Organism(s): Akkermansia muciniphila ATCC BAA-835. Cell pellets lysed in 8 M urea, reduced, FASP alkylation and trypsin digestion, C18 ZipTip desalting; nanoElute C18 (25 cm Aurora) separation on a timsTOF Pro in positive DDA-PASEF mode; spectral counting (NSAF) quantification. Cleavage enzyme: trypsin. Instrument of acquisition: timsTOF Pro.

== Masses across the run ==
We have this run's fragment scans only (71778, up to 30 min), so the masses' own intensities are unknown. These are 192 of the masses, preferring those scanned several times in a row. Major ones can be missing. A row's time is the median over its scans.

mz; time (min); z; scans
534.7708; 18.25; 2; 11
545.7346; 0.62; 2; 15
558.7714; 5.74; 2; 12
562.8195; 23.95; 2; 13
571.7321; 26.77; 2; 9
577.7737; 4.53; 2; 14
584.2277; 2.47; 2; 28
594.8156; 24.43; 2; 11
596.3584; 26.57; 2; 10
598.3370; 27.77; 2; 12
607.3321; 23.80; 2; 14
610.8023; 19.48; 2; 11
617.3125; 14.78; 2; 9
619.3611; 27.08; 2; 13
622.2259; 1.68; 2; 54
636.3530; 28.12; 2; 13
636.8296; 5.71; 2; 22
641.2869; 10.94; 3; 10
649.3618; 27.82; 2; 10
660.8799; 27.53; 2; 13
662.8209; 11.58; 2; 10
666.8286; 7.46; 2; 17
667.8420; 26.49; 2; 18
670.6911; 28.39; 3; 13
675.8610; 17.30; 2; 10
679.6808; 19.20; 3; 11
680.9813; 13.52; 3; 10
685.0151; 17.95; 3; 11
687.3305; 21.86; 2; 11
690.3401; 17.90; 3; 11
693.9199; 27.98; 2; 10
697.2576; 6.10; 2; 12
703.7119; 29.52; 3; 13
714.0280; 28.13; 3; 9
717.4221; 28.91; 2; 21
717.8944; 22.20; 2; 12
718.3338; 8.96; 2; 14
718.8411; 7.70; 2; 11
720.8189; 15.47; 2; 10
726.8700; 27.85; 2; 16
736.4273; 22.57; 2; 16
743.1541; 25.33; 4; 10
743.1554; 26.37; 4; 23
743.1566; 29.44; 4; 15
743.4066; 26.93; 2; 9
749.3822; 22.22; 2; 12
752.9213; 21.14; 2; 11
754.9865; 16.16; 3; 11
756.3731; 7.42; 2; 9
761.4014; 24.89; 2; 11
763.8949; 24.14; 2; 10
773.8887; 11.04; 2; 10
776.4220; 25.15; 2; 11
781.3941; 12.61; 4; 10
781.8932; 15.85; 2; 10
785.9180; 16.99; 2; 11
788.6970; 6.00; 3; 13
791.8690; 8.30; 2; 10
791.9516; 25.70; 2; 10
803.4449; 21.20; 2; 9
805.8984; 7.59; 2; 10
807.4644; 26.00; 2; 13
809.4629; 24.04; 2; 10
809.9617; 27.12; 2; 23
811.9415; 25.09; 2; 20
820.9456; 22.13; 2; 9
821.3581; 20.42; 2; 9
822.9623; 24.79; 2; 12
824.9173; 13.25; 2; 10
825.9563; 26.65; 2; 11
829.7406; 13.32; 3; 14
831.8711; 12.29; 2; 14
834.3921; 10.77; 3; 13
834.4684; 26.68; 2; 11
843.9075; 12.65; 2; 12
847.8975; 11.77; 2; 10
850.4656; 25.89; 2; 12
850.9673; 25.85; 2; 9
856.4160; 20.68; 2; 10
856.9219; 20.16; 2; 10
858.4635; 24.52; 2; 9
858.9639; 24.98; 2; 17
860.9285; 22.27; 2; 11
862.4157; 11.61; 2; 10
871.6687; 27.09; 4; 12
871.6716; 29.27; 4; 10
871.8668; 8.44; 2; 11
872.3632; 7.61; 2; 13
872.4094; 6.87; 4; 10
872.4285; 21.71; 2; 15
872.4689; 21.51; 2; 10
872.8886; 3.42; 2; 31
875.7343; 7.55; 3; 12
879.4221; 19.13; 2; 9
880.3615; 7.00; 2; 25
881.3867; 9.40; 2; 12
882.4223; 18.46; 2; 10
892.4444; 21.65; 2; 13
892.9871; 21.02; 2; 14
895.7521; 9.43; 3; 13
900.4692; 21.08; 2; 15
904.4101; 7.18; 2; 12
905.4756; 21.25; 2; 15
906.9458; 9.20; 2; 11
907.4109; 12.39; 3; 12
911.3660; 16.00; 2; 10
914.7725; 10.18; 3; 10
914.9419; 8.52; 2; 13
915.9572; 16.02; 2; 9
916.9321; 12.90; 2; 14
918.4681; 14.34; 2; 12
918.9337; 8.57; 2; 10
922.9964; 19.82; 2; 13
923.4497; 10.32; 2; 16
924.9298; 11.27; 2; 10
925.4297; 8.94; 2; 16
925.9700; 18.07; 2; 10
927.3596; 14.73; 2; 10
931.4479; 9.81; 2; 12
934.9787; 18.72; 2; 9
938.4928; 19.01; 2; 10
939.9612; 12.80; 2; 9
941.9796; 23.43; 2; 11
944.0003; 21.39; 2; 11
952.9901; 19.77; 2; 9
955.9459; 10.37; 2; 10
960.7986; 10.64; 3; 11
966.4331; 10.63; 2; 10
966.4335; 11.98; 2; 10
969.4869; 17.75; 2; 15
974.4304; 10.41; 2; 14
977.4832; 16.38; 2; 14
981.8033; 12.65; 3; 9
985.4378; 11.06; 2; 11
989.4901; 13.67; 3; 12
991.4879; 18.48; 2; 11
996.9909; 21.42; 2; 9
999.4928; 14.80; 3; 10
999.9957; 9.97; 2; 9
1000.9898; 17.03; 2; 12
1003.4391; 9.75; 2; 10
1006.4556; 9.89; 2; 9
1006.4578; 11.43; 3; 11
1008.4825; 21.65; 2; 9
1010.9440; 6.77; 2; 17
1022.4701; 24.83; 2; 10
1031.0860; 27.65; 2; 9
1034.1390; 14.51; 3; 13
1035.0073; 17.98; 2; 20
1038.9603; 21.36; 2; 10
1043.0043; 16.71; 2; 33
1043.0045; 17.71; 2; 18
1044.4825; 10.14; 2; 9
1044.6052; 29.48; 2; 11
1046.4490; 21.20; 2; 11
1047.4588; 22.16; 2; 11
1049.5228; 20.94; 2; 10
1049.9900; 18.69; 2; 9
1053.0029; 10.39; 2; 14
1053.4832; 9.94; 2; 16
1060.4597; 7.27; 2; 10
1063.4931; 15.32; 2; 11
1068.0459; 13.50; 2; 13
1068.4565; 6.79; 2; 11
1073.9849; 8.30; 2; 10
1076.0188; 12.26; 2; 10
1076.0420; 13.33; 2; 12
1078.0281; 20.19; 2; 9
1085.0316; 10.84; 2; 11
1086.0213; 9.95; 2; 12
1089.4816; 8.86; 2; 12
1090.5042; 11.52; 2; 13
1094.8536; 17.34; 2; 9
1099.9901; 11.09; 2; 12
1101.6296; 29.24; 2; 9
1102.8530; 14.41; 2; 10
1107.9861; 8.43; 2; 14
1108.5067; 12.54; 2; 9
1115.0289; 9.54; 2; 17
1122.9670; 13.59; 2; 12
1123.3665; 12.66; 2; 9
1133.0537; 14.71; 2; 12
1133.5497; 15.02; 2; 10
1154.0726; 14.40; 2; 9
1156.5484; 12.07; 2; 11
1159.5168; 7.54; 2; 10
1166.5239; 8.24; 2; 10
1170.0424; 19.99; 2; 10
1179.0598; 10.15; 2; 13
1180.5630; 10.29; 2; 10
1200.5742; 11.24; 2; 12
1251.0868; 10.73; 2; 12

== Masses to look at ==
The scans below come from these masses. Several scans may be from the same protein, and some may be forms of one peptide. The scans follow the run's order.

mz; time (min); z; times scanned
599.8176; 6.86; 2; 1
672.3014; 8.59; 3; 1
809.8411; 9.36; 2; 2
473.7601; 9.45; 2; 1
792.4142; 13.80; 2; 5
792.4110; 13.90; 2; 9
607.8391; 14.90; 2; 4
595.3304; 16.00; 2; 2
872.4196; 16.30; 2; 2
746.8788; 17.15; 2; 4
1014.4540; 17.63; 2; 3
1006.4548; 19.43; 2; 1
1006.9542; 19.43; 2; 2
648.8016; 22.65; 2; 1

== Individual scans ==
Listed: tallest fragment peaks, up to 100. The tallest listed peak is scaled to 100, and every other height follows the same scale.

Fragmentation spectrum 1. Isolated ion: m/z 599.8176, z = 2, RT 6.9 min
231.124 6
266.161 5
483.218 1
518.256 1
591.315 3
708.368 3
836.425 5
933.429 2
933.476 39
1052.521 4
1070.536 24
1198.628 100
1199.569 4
Candidate sequences:
1. KHPQQEYIR (99%)
Source protein: ATP-dependent Clp protease ATP-binding subunit ClpX (clpX, B2UQZ1)
Ions assigned:
ion	m/z
b(2)	266.161
internal-PQQE	483.218
y(5)	708.368
y(6)	836.425
y(7)	933.476
y(8)-H2O	1052.521
y(8)	1070.536
p	1198.628

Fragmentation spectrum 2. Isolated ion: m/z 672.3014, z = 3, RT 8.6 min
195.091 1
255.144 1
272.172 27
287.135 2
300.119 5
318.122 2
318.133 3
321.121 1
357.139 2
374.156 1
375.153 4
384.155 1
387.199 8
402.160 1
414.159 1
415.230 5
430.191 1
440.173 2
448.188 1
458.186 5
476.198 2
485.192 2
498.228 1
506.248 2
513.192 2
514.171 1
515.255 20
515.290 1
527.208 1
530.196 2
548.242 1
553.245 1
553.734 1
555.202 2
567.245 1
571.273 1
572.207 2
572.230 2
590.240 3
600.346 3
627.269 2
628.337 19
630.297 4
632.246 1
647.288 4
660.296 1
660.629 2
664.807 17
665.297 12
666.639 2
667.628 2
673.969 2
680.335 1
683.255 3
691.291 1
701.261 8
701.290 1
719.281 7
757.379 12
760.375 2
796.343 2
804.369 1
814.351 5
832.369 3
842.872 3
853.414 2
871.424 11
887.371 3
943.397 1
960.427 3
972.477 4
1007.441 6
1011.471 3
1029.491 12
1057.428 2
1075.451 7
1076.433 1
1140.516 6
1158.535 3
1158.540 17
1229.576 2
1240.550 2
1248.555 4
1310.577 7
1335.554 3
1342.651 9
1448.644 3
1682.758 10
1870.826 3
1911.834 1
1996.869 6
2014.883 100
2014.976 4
Candidate sequences:
1. SGSTPHLPAC[Carbamidomethyl]SC[Carbamidomethyl]C[Carbamidomethyl]GKPGNK (90%)
Source protein: ATP-dependent Clp protease ATP-binding subunit ClpX (clpX, B2UQZ1)
Ions assigned:
ion	m/z
y(4)	415.230
b(5)	430.191
b(11)++	548.242
b(6)	567.245
y(6)	600.346
b(7)	680.335
y(7)	760.375
y(9)	1007.441
y(12)	1335.554
y(13)	1448.644
y(15)	1682.758
y(17)	1870.826
p	2014.883

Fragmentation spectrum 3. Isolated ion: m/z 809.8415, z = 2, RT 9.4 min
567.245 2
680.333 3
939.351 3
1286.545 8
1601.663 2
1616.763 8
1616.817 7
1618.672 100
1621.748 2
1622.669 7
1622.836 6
Compared with scan 2, this peptide measures about 396.21 Da lighter. Recurring here: that scan's b(6) and b(7). Moved by the same mass: scan 2's y(12) to 939.351 (y(8) here), y(15) to 1286.545 (y(11) here).
Candidate sequences:
1. SGSTPHLPAC[Carbamidomethyl]SC[Carbamidomethyl]C[Carbamidomethyl]GK (60%)
Source protein: ATP-dependent Clp protease ATP-binding subunit ClpX (clpX, B2UQZ1), if the peptide is right
Ions assigned:
ion	m/z
b(6)	567.245
b(7)	680.333
y(8)	939.351
y(11)	1286.545
p	1618.672

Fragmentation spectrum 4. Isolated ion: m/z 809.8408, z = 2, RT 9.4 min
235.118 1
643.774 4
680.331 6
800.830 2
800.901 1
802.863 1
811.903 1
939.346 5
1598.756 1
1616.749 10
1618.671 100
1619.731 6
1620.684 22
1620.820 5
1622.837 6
Candidate sequences:
1. SGSTPHLPAC[Carbamidomethyl]SC[Carbamidomethyl]C[Carbamidomethyl]GK (60%)
Source protein: ATP-dependent Clp protease ATP-binding subunit ClpX (clpX, B2UQZ1), if the peptide is right
Ions assigned:
ion	m/z
y(11)++	643.774
b(7)	680.331
p-H2O++	800.830
y(8)	939.346
p	1618.671

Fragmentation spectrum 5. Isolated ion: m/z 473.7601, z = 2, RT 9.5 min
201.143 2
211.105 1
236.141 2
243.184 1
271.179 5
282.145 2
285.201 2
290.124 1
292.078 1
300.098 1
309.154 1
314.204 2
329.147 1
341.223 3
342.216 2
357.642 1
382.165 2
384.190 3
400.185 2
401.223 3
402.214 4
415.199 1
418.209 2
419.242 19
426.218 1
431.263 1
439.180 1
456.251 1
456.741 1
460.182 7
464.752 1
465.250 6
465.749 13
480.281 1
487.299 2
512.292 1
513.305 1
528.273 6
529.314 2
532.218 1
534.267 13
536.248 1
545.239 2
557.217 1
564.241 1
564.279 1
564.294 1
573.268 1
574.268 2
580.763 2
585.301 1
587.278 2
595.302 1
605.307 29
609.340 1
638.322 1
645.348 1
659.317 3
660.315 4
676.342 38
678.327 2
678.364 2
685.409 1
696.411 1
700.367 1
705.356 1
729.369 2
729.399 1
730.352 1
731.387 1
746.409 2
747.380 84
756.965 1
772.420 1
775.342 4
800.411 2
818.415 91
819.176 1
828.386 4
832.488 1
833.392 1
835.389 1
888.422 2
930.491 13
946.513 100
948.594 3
Candidate sequences:
1. KAAAADMLR (99%)
Source protein: ATP-dependent Clp protease ATP-binding subunit ClpX (clpX, B2UQZ1)
Ions assigned:
ion	m/z
a(3)	243.184
b(3)	271.179
internal-AAAD	329.147
b(4)	342.216
y(3)-NH3	402.214
y(3)	419.242
p-H2O++	464.752
p-NH3++	465.250
b(6)	528.273
y(4)	534.267
y(5)	605.307
b(7)	659.317
y(6)	676.342
y(7)-H2O	729.369
y(7)-NH3	730.352
y(7)	747.380
y(8)-H2O	800.411
y(8)	818.415
p	946.513

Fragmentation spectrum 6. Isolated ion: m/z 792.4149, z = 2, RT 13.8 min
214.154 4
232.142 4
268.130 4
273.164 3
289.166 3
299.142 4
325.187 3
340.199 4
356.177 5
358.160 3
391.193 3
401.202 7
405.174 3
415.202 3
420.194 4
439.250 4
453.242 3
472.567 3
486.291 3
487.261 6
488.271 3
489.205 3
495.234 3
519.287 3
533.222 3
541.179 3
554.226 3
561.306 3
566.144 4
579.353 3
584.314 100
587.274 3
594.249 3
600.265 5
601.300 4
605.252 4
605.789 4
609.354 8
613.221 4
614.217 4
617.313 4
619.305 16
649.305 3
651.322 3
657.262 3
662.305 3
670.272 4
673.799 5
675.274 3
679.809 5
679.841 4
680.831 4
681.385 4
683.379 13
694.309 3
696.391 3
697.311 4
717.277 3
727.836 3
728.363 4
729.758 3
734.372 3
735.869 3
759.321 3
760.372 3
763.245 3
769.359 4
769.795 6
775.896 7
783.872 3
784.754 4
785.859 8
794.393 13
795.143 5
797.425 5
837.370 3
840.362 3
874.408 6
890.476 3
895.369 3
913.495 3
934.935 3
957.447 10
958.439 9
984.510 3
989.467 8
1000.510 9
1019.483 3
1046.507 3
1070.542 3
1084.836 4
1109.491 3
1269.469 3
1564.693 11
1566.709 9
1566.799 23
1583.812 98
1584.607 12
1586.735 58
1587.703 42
Candidate sequences:
1. IIEGTIC[Carbamidomethyl]NVPPTGGR (99%)
Source protein: ATP-dependent Clp protease ATP-binding subunit ClpX (clpX, B2UQZ1)
Ions assigned:
ion	m/z
y(2)	232.142
y(3)	289.166
internal-IEGT	401.202
y(5)	487.261
y(6)	584.314
b(6)-H2O	609.354
y(7)	683.379
y(14)++	735.869
y(8)	797.425
y(9)	957.447
b(9)	1000.510
y(10)	1070.542
p	1583.812

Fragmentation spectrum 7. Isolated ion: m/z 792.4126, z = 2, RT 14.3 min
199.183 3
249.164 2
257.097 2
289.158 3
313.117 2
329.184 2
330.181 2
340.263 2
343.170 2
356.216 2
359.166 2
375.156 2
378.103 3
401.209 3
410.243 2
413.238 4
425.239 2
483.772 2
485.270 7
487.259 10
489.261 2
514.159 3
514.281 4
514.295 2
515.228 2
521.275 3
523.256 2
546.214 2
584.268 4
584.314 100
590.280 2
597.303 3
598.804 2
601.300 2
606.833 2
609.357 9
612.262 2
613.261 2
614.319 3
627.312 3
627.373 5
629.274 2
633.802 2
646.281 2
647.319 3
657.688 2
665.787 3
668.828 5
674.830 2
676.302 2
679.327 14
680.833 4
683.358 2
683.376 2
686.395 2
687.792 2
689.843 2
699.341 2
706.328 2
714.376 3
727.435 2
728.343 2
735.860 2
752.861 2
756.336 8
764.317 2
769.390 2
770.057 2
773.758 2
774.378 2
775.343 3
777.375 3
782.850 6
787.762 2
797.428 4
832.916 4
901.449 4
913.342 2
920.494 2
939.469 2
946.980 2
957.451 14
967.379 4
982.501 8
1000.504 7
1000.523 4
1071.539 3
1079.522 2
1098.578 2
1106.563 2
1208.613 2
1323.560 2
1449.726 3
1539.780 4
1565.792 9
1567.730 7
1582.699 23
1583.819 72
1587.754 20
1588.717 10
The same precursor as scan 6. Shared peaks include that scan's b(9), y(3), y(5), y(6), y(7), y(8), y(9) and y(14)++.
Candidate sequences:
1. IIEGTIC[Carbamidomethyl]NVPPTGGR (99%)
Source protein: ATP-dependent Clp protease ATP-binding subunit ClpX (clpX, B2UQZ1)
Ions assigned:
ion	m/z
a(2)	199.183
y(3)	289.158
b(3)	356.216
b(4)	413.238
y(5)	487.259
b(5)	514.281
y(6)	584.314
b(6)-H2O	609.357
b(6)	627.373
y(13)++	679.327
y(7)	683.376
y(14)++	735.860
b(7)-H2O	769.390
y(8)	797.428
b(8)	901.449
y(9)	957.451
b(9)-H2O	982.501
b(9)	1000.504
p	1583.819

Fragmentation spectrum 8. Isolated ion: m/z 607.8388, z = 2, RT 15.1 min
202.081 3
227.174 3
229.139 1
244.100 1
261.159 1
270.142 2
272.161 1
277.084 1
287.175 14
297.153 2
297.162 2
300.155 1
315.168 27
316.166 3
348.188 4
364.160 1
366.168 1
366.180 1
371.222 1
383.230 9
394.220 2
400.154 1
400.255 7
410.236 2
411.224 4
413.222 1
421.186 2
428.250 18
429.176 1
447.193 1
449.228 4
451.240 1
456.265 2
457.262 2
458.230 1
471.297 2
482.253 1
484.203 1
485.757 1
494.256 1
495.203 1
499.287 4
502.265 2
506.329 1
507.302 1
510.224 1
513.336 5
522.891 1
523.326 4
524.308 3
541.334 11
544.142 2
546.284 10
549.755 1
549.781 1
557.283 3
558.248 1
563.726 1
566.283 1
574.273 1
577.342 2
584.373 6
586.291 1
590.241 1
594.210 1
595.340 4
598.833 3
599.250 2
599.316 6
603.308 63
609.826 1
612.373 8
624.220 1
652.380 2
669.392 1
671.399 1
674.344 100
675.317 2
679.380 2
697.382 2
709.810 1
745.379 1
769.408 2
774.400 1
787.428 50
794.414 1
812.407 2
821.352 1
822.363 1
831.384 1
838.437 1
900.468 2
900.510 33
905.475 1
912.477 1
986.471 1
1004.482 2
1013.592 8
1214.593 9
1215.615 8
Candidate sequences:
1. SNILLAGPTGSGK (99%)
Source protein: ATP-dependent Clp protease ATP-binding subunit ClpX (clpX, B2UQZ1)
Ions assigned:
ion	m/z
b(2)	202.081
internal-IL	227.174
a(3)	287.175
b(3)-H2O	297.153
b(3)	315.168
y(4)	348.188
y(9)++	394.220
a(4)	400.255
b(4)-H2O	410.236
b(4)-NH3	411.224
b(4)	428.250
y(5)	449.228
y(11)++	507.302
a(5)	513.336
b(5)-H2O	523.326
b(5)-NH3	524.308
b(5)	541.334
y(6)	546.284
a(6)	584.373
y(7)-NH3	586.291
b(6)-NH3	595.340
p-H2O++	598.833
p-NH3++	599.316
y(7)	603.308
b(6)	612.373
b(7)	669.392
y(8)	674.344
y(9)-H2O	769.408
y(9)	787.428
y(10)	900.510
y(11)	1013.592

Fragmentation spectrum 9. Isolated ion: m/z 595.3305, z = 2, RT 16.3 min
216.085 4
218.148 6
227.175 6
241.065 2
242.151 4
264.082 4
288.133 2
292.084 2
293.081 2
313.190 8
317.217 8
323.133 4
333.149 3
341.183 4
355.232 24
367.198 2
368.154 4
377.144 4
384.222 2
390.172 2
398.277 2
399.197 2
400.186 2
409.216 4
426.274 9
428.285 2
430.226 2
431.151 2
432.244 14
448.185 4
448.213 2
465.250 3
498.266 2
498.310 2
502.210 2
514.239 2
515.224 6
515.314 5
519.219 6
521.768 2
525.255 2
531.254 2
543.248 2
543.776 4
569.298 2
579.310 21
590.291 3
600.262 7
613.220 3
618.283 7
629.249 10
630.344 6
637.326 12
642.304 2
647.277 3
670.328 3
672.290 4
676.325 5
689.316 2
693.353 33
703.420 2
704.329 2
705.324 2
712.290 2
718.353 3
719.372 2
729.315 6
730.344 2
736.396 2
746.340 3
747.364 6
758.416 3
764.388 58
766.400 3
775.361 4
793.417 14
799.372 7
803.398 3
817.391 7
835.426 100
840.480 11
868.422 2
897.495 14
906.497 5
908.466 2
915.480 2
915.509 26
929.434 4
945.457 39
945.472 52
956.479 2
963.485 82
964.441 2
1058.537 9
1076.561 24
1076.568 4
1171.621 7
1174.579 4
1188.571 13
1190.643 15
Candidate sequences:
1. LLQAANFDVAK (99%)
Source protein: ATP-dependent Clp protease ATP-binding subunit ClpX (clpX, B2UQZ1)
Ions assigned:
ion	m/z
y(2)	218.148
b(2)	227.175
internal-LQ	242.151
y(3)	317.217
b(3)	355.232
internal-NFD	377.144
internal-LQAA	384.222
a(4)	398.277
y(8)-H2O++	409.216
b(4)	426.274
y(4)	432.244
y(5)	579.310
y(6)-NH3	676.325
y(6)	693.353
y(7)-NH3	747.364
b(7)	758.416
y(7)	764.388
y(8)	835.426
y(9)-H2O	945.472
y(9)	963.485
y(10)	1076.568
Apparently also in the isolation window: NGNLGVLDYAR, 2+, precursor 596.31. Ions: b(4) 399.197, y(5) 637.326, y(6) 736.396, y(7) 793.417, y(8) 906.497

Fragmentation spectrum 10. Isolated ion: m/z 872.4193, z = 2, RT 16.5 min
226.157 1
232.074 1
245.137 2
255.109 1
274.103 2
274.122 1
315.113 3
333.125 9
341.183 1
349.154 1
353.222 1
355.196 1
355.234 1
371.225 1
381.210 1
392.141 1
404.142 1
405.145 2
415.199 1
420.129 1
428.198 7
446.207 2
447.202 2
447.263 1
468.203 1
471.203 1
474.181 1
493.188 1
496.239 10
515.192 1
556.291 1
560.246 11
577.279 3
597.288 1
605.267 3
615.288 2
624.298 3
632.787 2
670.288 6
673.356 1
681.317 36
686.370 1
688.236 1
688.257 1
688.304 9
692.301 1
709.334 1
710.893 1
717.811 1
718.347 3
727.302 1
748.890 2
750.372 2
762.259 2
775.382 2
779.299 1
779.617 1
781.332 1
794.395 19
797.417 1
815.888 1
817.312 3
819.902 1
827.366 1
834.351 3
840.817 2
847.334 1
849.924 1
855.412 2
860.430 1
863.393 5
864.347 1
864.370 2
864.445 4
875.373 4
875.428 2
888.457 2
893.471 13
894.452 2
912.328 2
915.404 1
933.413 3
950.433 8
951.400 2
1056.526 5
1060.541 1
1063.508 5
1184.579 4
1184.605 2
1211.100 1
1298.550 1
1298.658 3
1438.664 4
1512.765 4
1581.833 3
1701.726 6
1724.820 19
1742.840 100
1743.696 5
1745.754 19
Candidate sequences:
1. C[Carbamidomethyl]ATLNQYVIGQDYAK (99%)
Source protein: ATP-dependent Clp protease ATP-binding subunit ClpX (clpX, B2UQZ1)
Ions assigned:
ion	m/z
b(2)	232.074
b(3)-H2O	315.113
b(3)	333.125
y(3)	381.210
b(4)-H2O	428.198
b(4)	446.207
y(4)	496.239
b(5)	560.246
y(5)	624.298
b(6)-H2O	670.288
y(6)	681.317
b(6)	688.304
y(7)	794.395
b(7)-NH3	834.351
y(8)	893.471
b(8)-NH3	933.413
b(8)	950.433
y(9)	1056.526
b(9)	1063.508
y(10)	1184.605
y(11)	1298.658
y(13)	1512.765

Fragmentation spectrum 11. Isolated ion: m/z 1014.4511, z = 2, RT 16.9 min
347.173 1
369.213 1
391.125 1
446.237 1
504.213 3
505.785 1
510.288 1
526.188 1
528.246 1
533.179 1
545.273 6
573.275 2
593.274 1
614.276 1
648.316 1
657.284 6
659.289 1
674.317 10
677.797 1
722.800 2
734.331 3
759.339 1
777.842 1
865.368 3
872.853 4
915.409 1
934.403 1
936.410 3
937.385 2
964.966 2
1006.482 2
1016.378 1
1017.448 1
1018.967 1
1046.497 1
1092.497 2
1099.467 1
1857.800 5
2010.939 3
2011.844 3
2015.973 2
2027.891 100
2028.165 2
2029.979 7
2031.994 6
Candidate sequences:
1. GILNM[Oxidation]EPSAYAMC[Carbamidomethyl]QAEAR (99%)
Source protein: ATP-dependent Clp protease ATP-binding subunit ClpX (clpX, B2UQZ1)
Ions assigned:
ion	m/z
y(4)	446.237
internal-LNM[Oxidation]E	504.213
b(5)-NH3	528.246
b(5)	545.273
b(6)-NH3	657.284
b(6)	674.317
y(12)++	677.797
y(6)	734.331
y(7)	865.368
y(15)++	872.853
y(8)	936.410
b(10)	1092.497
y(9)	1099.467
y(16)	1857.800
p	2027.891

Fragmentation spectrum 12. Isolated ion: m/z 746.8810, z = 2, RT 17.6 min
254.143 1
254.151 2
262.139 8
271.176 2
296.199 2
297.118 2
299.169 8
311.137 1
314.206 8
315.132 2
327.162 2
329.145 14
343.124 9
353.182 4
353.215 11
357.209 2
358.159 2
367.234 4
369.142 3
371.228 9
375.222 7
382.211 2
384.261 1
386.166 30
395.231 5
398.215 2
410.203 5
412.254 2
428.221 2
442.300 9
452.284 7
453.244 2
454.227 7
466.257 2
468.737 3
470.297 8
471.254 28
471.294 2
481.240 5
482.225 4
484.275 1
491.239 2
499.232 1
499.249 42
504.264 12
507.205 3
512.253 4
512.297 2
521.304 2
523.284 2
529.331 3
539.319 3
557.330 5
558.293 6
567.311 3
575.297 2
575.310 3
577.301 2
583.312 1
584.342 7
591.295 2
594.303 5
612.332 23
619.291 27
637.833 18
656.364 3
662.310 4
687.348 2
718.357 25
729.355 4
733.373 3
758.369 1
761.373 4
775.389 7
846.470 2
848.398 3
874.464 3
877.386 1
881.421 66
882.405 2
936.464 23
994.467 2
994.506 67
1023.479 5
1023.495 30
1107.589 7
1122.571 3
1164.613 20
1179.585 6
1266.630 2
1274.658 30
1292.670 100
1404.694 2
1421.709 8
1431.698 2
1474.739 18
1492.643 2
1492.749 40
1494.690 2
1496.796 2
Candidate sequences:
1. AEQGIIYVDEIDK (99%)
Source protein: ATP-dependent Clp protease ATP-binding subunit ClpX (clpX, B2UQZ1)
Ions assigned:
ion	m/z
y(2)	262.139
internal-QGI	299.169
b(3)-H2O	311.137
b(3)	329.145
y(3)-H2O	357.209
internal-DEI	358.159
b(4)-NH3	369.142
y(3)	375.222
b(4)	386.166
internal-QGII	412.254
a(5)	471.254
b(5)-H2O	481.240
b(5)-NH3	482.225
b(5)	499.249
y(4)	504.264
internal-YVDE	507.205
a(6)	584.342
b(6)	612.332
y(5)	619.291
y(11)-H2O++	637.833
y(6)	718.357
b(7)-NH3	758.369
b(7)	775.389
a(8)	846.470
b(8)	874.464
y(7)	881.421
y(8)	994.506
y(9)	1107.589
y(10)	1164.613
y(11)-H2O	1274.658
y(11)	1292.670
y(12)-NH3	1404.694
y(12)	1421.709
p	1492.749

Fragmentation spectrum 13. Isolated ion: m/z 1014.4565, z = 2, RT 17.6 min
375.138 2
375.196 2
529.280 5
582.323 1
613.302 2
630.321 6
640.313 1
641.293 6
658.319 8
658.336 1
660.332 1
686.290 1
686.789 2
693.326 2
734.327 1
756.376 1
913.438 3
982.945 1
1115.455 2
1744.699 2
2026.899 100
Candidate sequences:
1. GILNMEPSAYAM[Oxidation]C[Carbamidomethyl]QAEAR (90%)
Source protein: ATP-dependent Clp protease ATP-binding subunit ClpX (clpX, B2UQZ1)
Ions assigned:
ion	m/z
y(3)	375.196
b(5)	529.280
a(6)	630.321
b(6)-H2O	640.313
b(6)-NH3	641.293
b(6)	658.319
y(6)	734.327
b(9)	913.438
y(9)	1115.455
y(15)	1744.699

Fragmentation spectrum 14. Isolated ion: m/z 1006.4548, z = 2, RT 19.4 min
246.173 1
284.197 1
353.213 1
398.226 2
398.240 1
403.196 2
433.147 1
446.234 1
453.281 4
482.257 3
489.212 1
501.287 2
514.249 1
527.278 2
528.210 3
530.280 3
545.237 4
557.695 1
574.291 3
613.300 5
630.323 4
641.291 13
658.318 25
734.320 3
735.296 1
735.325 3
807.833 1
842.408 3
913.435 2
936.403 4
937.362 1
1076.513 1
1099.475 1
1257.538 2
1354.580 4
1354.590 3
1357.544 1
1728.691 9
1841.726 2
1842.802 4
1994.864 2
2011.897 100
Compared with scan 11, the neutral mass is about 15.99 Da lighter. Shared peaks include scan 11's y(4), y(6), y(8) and y(9). Moved by the same mass: scan 11's b(6) to 658.318, b(10) to 1076.513.
Candidate sequences:
1. GILNMEPSAYAMC[Carbamidomethyl]QAEAR (99%)
Source protein: ATP-dependent Clp protease ATP-binding subunit ClpX (clpX, B2UQZ1)
Ions assigned:
ion	m/z
b(3)	284.197
b(4)	398.240
y(4)	446.234
y(5)	574.291
a(6)	630.323
b(6)-NH3	641.291
b(6)	658.318
y(6)	734.320
y(14)++	807.833
b(8)	842.408
b(9)	913.435
y(8)	936.403
b(10)	1076.513
y(9)	1099.475
y(11)	1257.538
y(12)	1354.590
y(15)	1728.691
p	2011.897

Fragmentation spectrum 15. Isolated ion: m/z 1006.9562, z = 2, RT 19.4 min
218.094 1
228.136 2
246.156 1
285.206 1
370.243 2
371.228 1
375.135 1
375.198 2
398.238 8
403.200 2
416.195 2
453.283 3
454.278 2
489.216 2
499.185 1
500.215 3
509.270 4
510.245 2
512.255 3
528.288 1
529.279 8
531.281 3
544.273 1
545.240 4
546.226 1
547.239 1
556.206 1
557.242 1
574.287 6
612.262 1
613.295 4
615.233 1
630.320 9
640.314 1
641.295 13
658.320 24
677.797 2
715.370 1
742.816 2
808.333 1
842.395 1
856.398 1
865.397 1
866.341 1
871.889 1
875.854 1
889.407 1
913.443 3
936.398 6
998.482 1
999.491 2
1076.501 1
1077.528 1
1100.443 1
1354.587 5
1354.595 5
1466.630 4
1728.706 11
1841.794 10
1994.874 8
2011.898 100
Candidate sequences:
1. GILNMEPSAYAMC[Carbamidomethyl]QAEAR selected as M+1 (99%)
Source protein: ATP-dependent Clp protease ATP-binding subunit ClpX (clpX, B2UQZ1)
Ions assigned:
ion	m/z
y(2)	246.156
a(4)	370.243
internal-NME	375.135
y(3)	375.198
b(4)	398.238
b(5)-NH3	512.255
b(5)	529.279
y(5)	574.287
b(6)-H2O	640.314
b(6)-NH3	641.295
b(6)	658.320
y(12)++	677.797
b(8)	842.395
b(9)	913.443
y(8)	936.398
b(10)	1076.501
y(12)	1354.587
y(15)	1728.706
y(16)	1841.794
p	2011.898

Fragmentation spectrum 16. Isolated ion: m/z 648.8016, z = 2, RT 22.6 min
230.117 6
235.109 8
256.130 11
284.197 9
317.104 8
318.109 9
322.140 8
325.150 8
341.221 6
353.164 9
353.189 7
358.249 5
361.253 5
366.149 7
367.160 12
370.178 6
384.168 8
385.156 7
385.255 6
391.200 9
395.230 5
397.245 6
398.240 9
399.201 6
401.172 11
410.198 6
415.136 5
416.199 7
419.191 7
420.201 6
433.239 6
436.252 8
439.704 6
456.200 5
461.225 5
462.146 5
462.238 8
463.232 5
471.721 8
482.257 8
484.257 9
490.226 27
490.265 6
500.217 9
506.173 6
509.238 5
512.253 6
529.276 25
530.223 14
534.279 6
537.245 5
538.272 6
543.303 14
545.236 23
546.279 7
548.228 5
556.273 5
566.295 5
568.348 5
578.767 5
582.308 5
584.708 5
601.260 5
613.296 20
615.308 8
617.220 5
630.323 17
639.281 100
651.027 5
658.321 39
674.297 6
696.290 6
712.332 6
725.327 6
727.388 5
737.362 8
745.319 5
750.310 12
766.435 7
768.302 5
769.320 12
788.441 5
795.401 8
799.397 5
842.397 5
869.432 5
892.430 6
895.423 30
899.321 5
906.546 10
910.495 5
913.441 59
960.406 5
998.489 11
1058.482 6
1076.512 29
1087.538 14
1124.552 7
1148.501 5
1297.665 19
Compared with scan 14, the neutral mass is about 715.31 Da lighter. Recurring here: that scan's b(3), b(4), b(6), b(8), b(9) and b(10). Shifted by that mass: that scan's y(12) to 639.281 (y(6) here).
Candidate sequences:
1. GILNMEPSAYAM (99%)
Source protein: ATP-dependent Clp protease ATP-binding subunit ClpX (clpX, B2UQZ1)
Ions assigned:
ion	m/z
internal-PSA	256.130
b(3)	284.197
internal-SAY	322.140
y(3)-H2O	366.149
b(4)	398.240
internal-PSAY	419.191
internal-PSAYA	490.226
b(5)-NH3	512.253
b(5)	529.276
a(6)	630.323
y(6)	639.281
b(6)	658.321
b(7)-H2O	737.362
y(7)-H2O	750.310
b(8)	842.397
b(9)-H2O	895.423
b(9)	913.441
b(10)-H2O	1058.482
b(10)	1076.512

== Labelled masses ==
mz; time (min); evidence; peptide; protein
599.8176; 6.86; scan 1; KHPQQEYIR; clpX
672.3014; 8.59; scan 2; SGSTPHLPAC[Carbamidomethyl]SC[Carbamidomethyl]C[Carbamidomethyl]GKPGNK; clpX
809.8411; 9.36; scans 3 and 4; SGSTPHLPAC[Carbamidomethyl]SC[Carbamidomethyl]C[Carbamidomethyl]GK (uncertain); clpX, if the peptide is right
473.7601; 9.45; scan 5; KAAAADMLR; clpX
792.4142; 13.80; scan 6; IIEGTIC[Carbamidomethyl]NVPPTGGR; clpX
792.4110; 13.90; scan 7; IIEGTIC[Carbamidomethyl]NVPPTGGR; clpX
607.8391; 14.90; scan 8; SNILLAGPTGSGK; clpX
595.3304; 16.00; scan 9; LLQAANFDVAK; clpX
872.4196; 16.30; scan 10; C[Carbamidomethyl]ATLNQYVIGQDYAK; clpX
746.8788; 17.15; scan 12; AEQGIIYVDEIDK; clpX
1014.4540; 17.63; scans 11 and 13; GILNM[Oxidation]EPSAYAMC[Carbamidomethyl]QAEAR; clpX
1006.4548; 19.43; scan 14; GILNMEPSAYAMC[Carbamidomethyl]QAEAR; clpX
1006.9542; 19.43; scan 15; GILNMEPSAYAMC[Carbamidomethyl]QAEAR selected as M+1; clpX
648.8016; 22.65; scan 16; GILNMEPSAYAM; clpX

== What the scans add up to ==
- Scans 1, 2, 5, 6, 7, 8, 9, 10, 11, 12, 13, 14, 15 and 16: 10 peptides of ATP-dependent Clp protease ATP-binding subunit ClpX (clpX, B2UQZ1). These scans cover residues 2-20, 60-86, 106-120, 154-166, 206-229 and 255-278 of its 456 residues. Scans 3 and 4 may belong here too.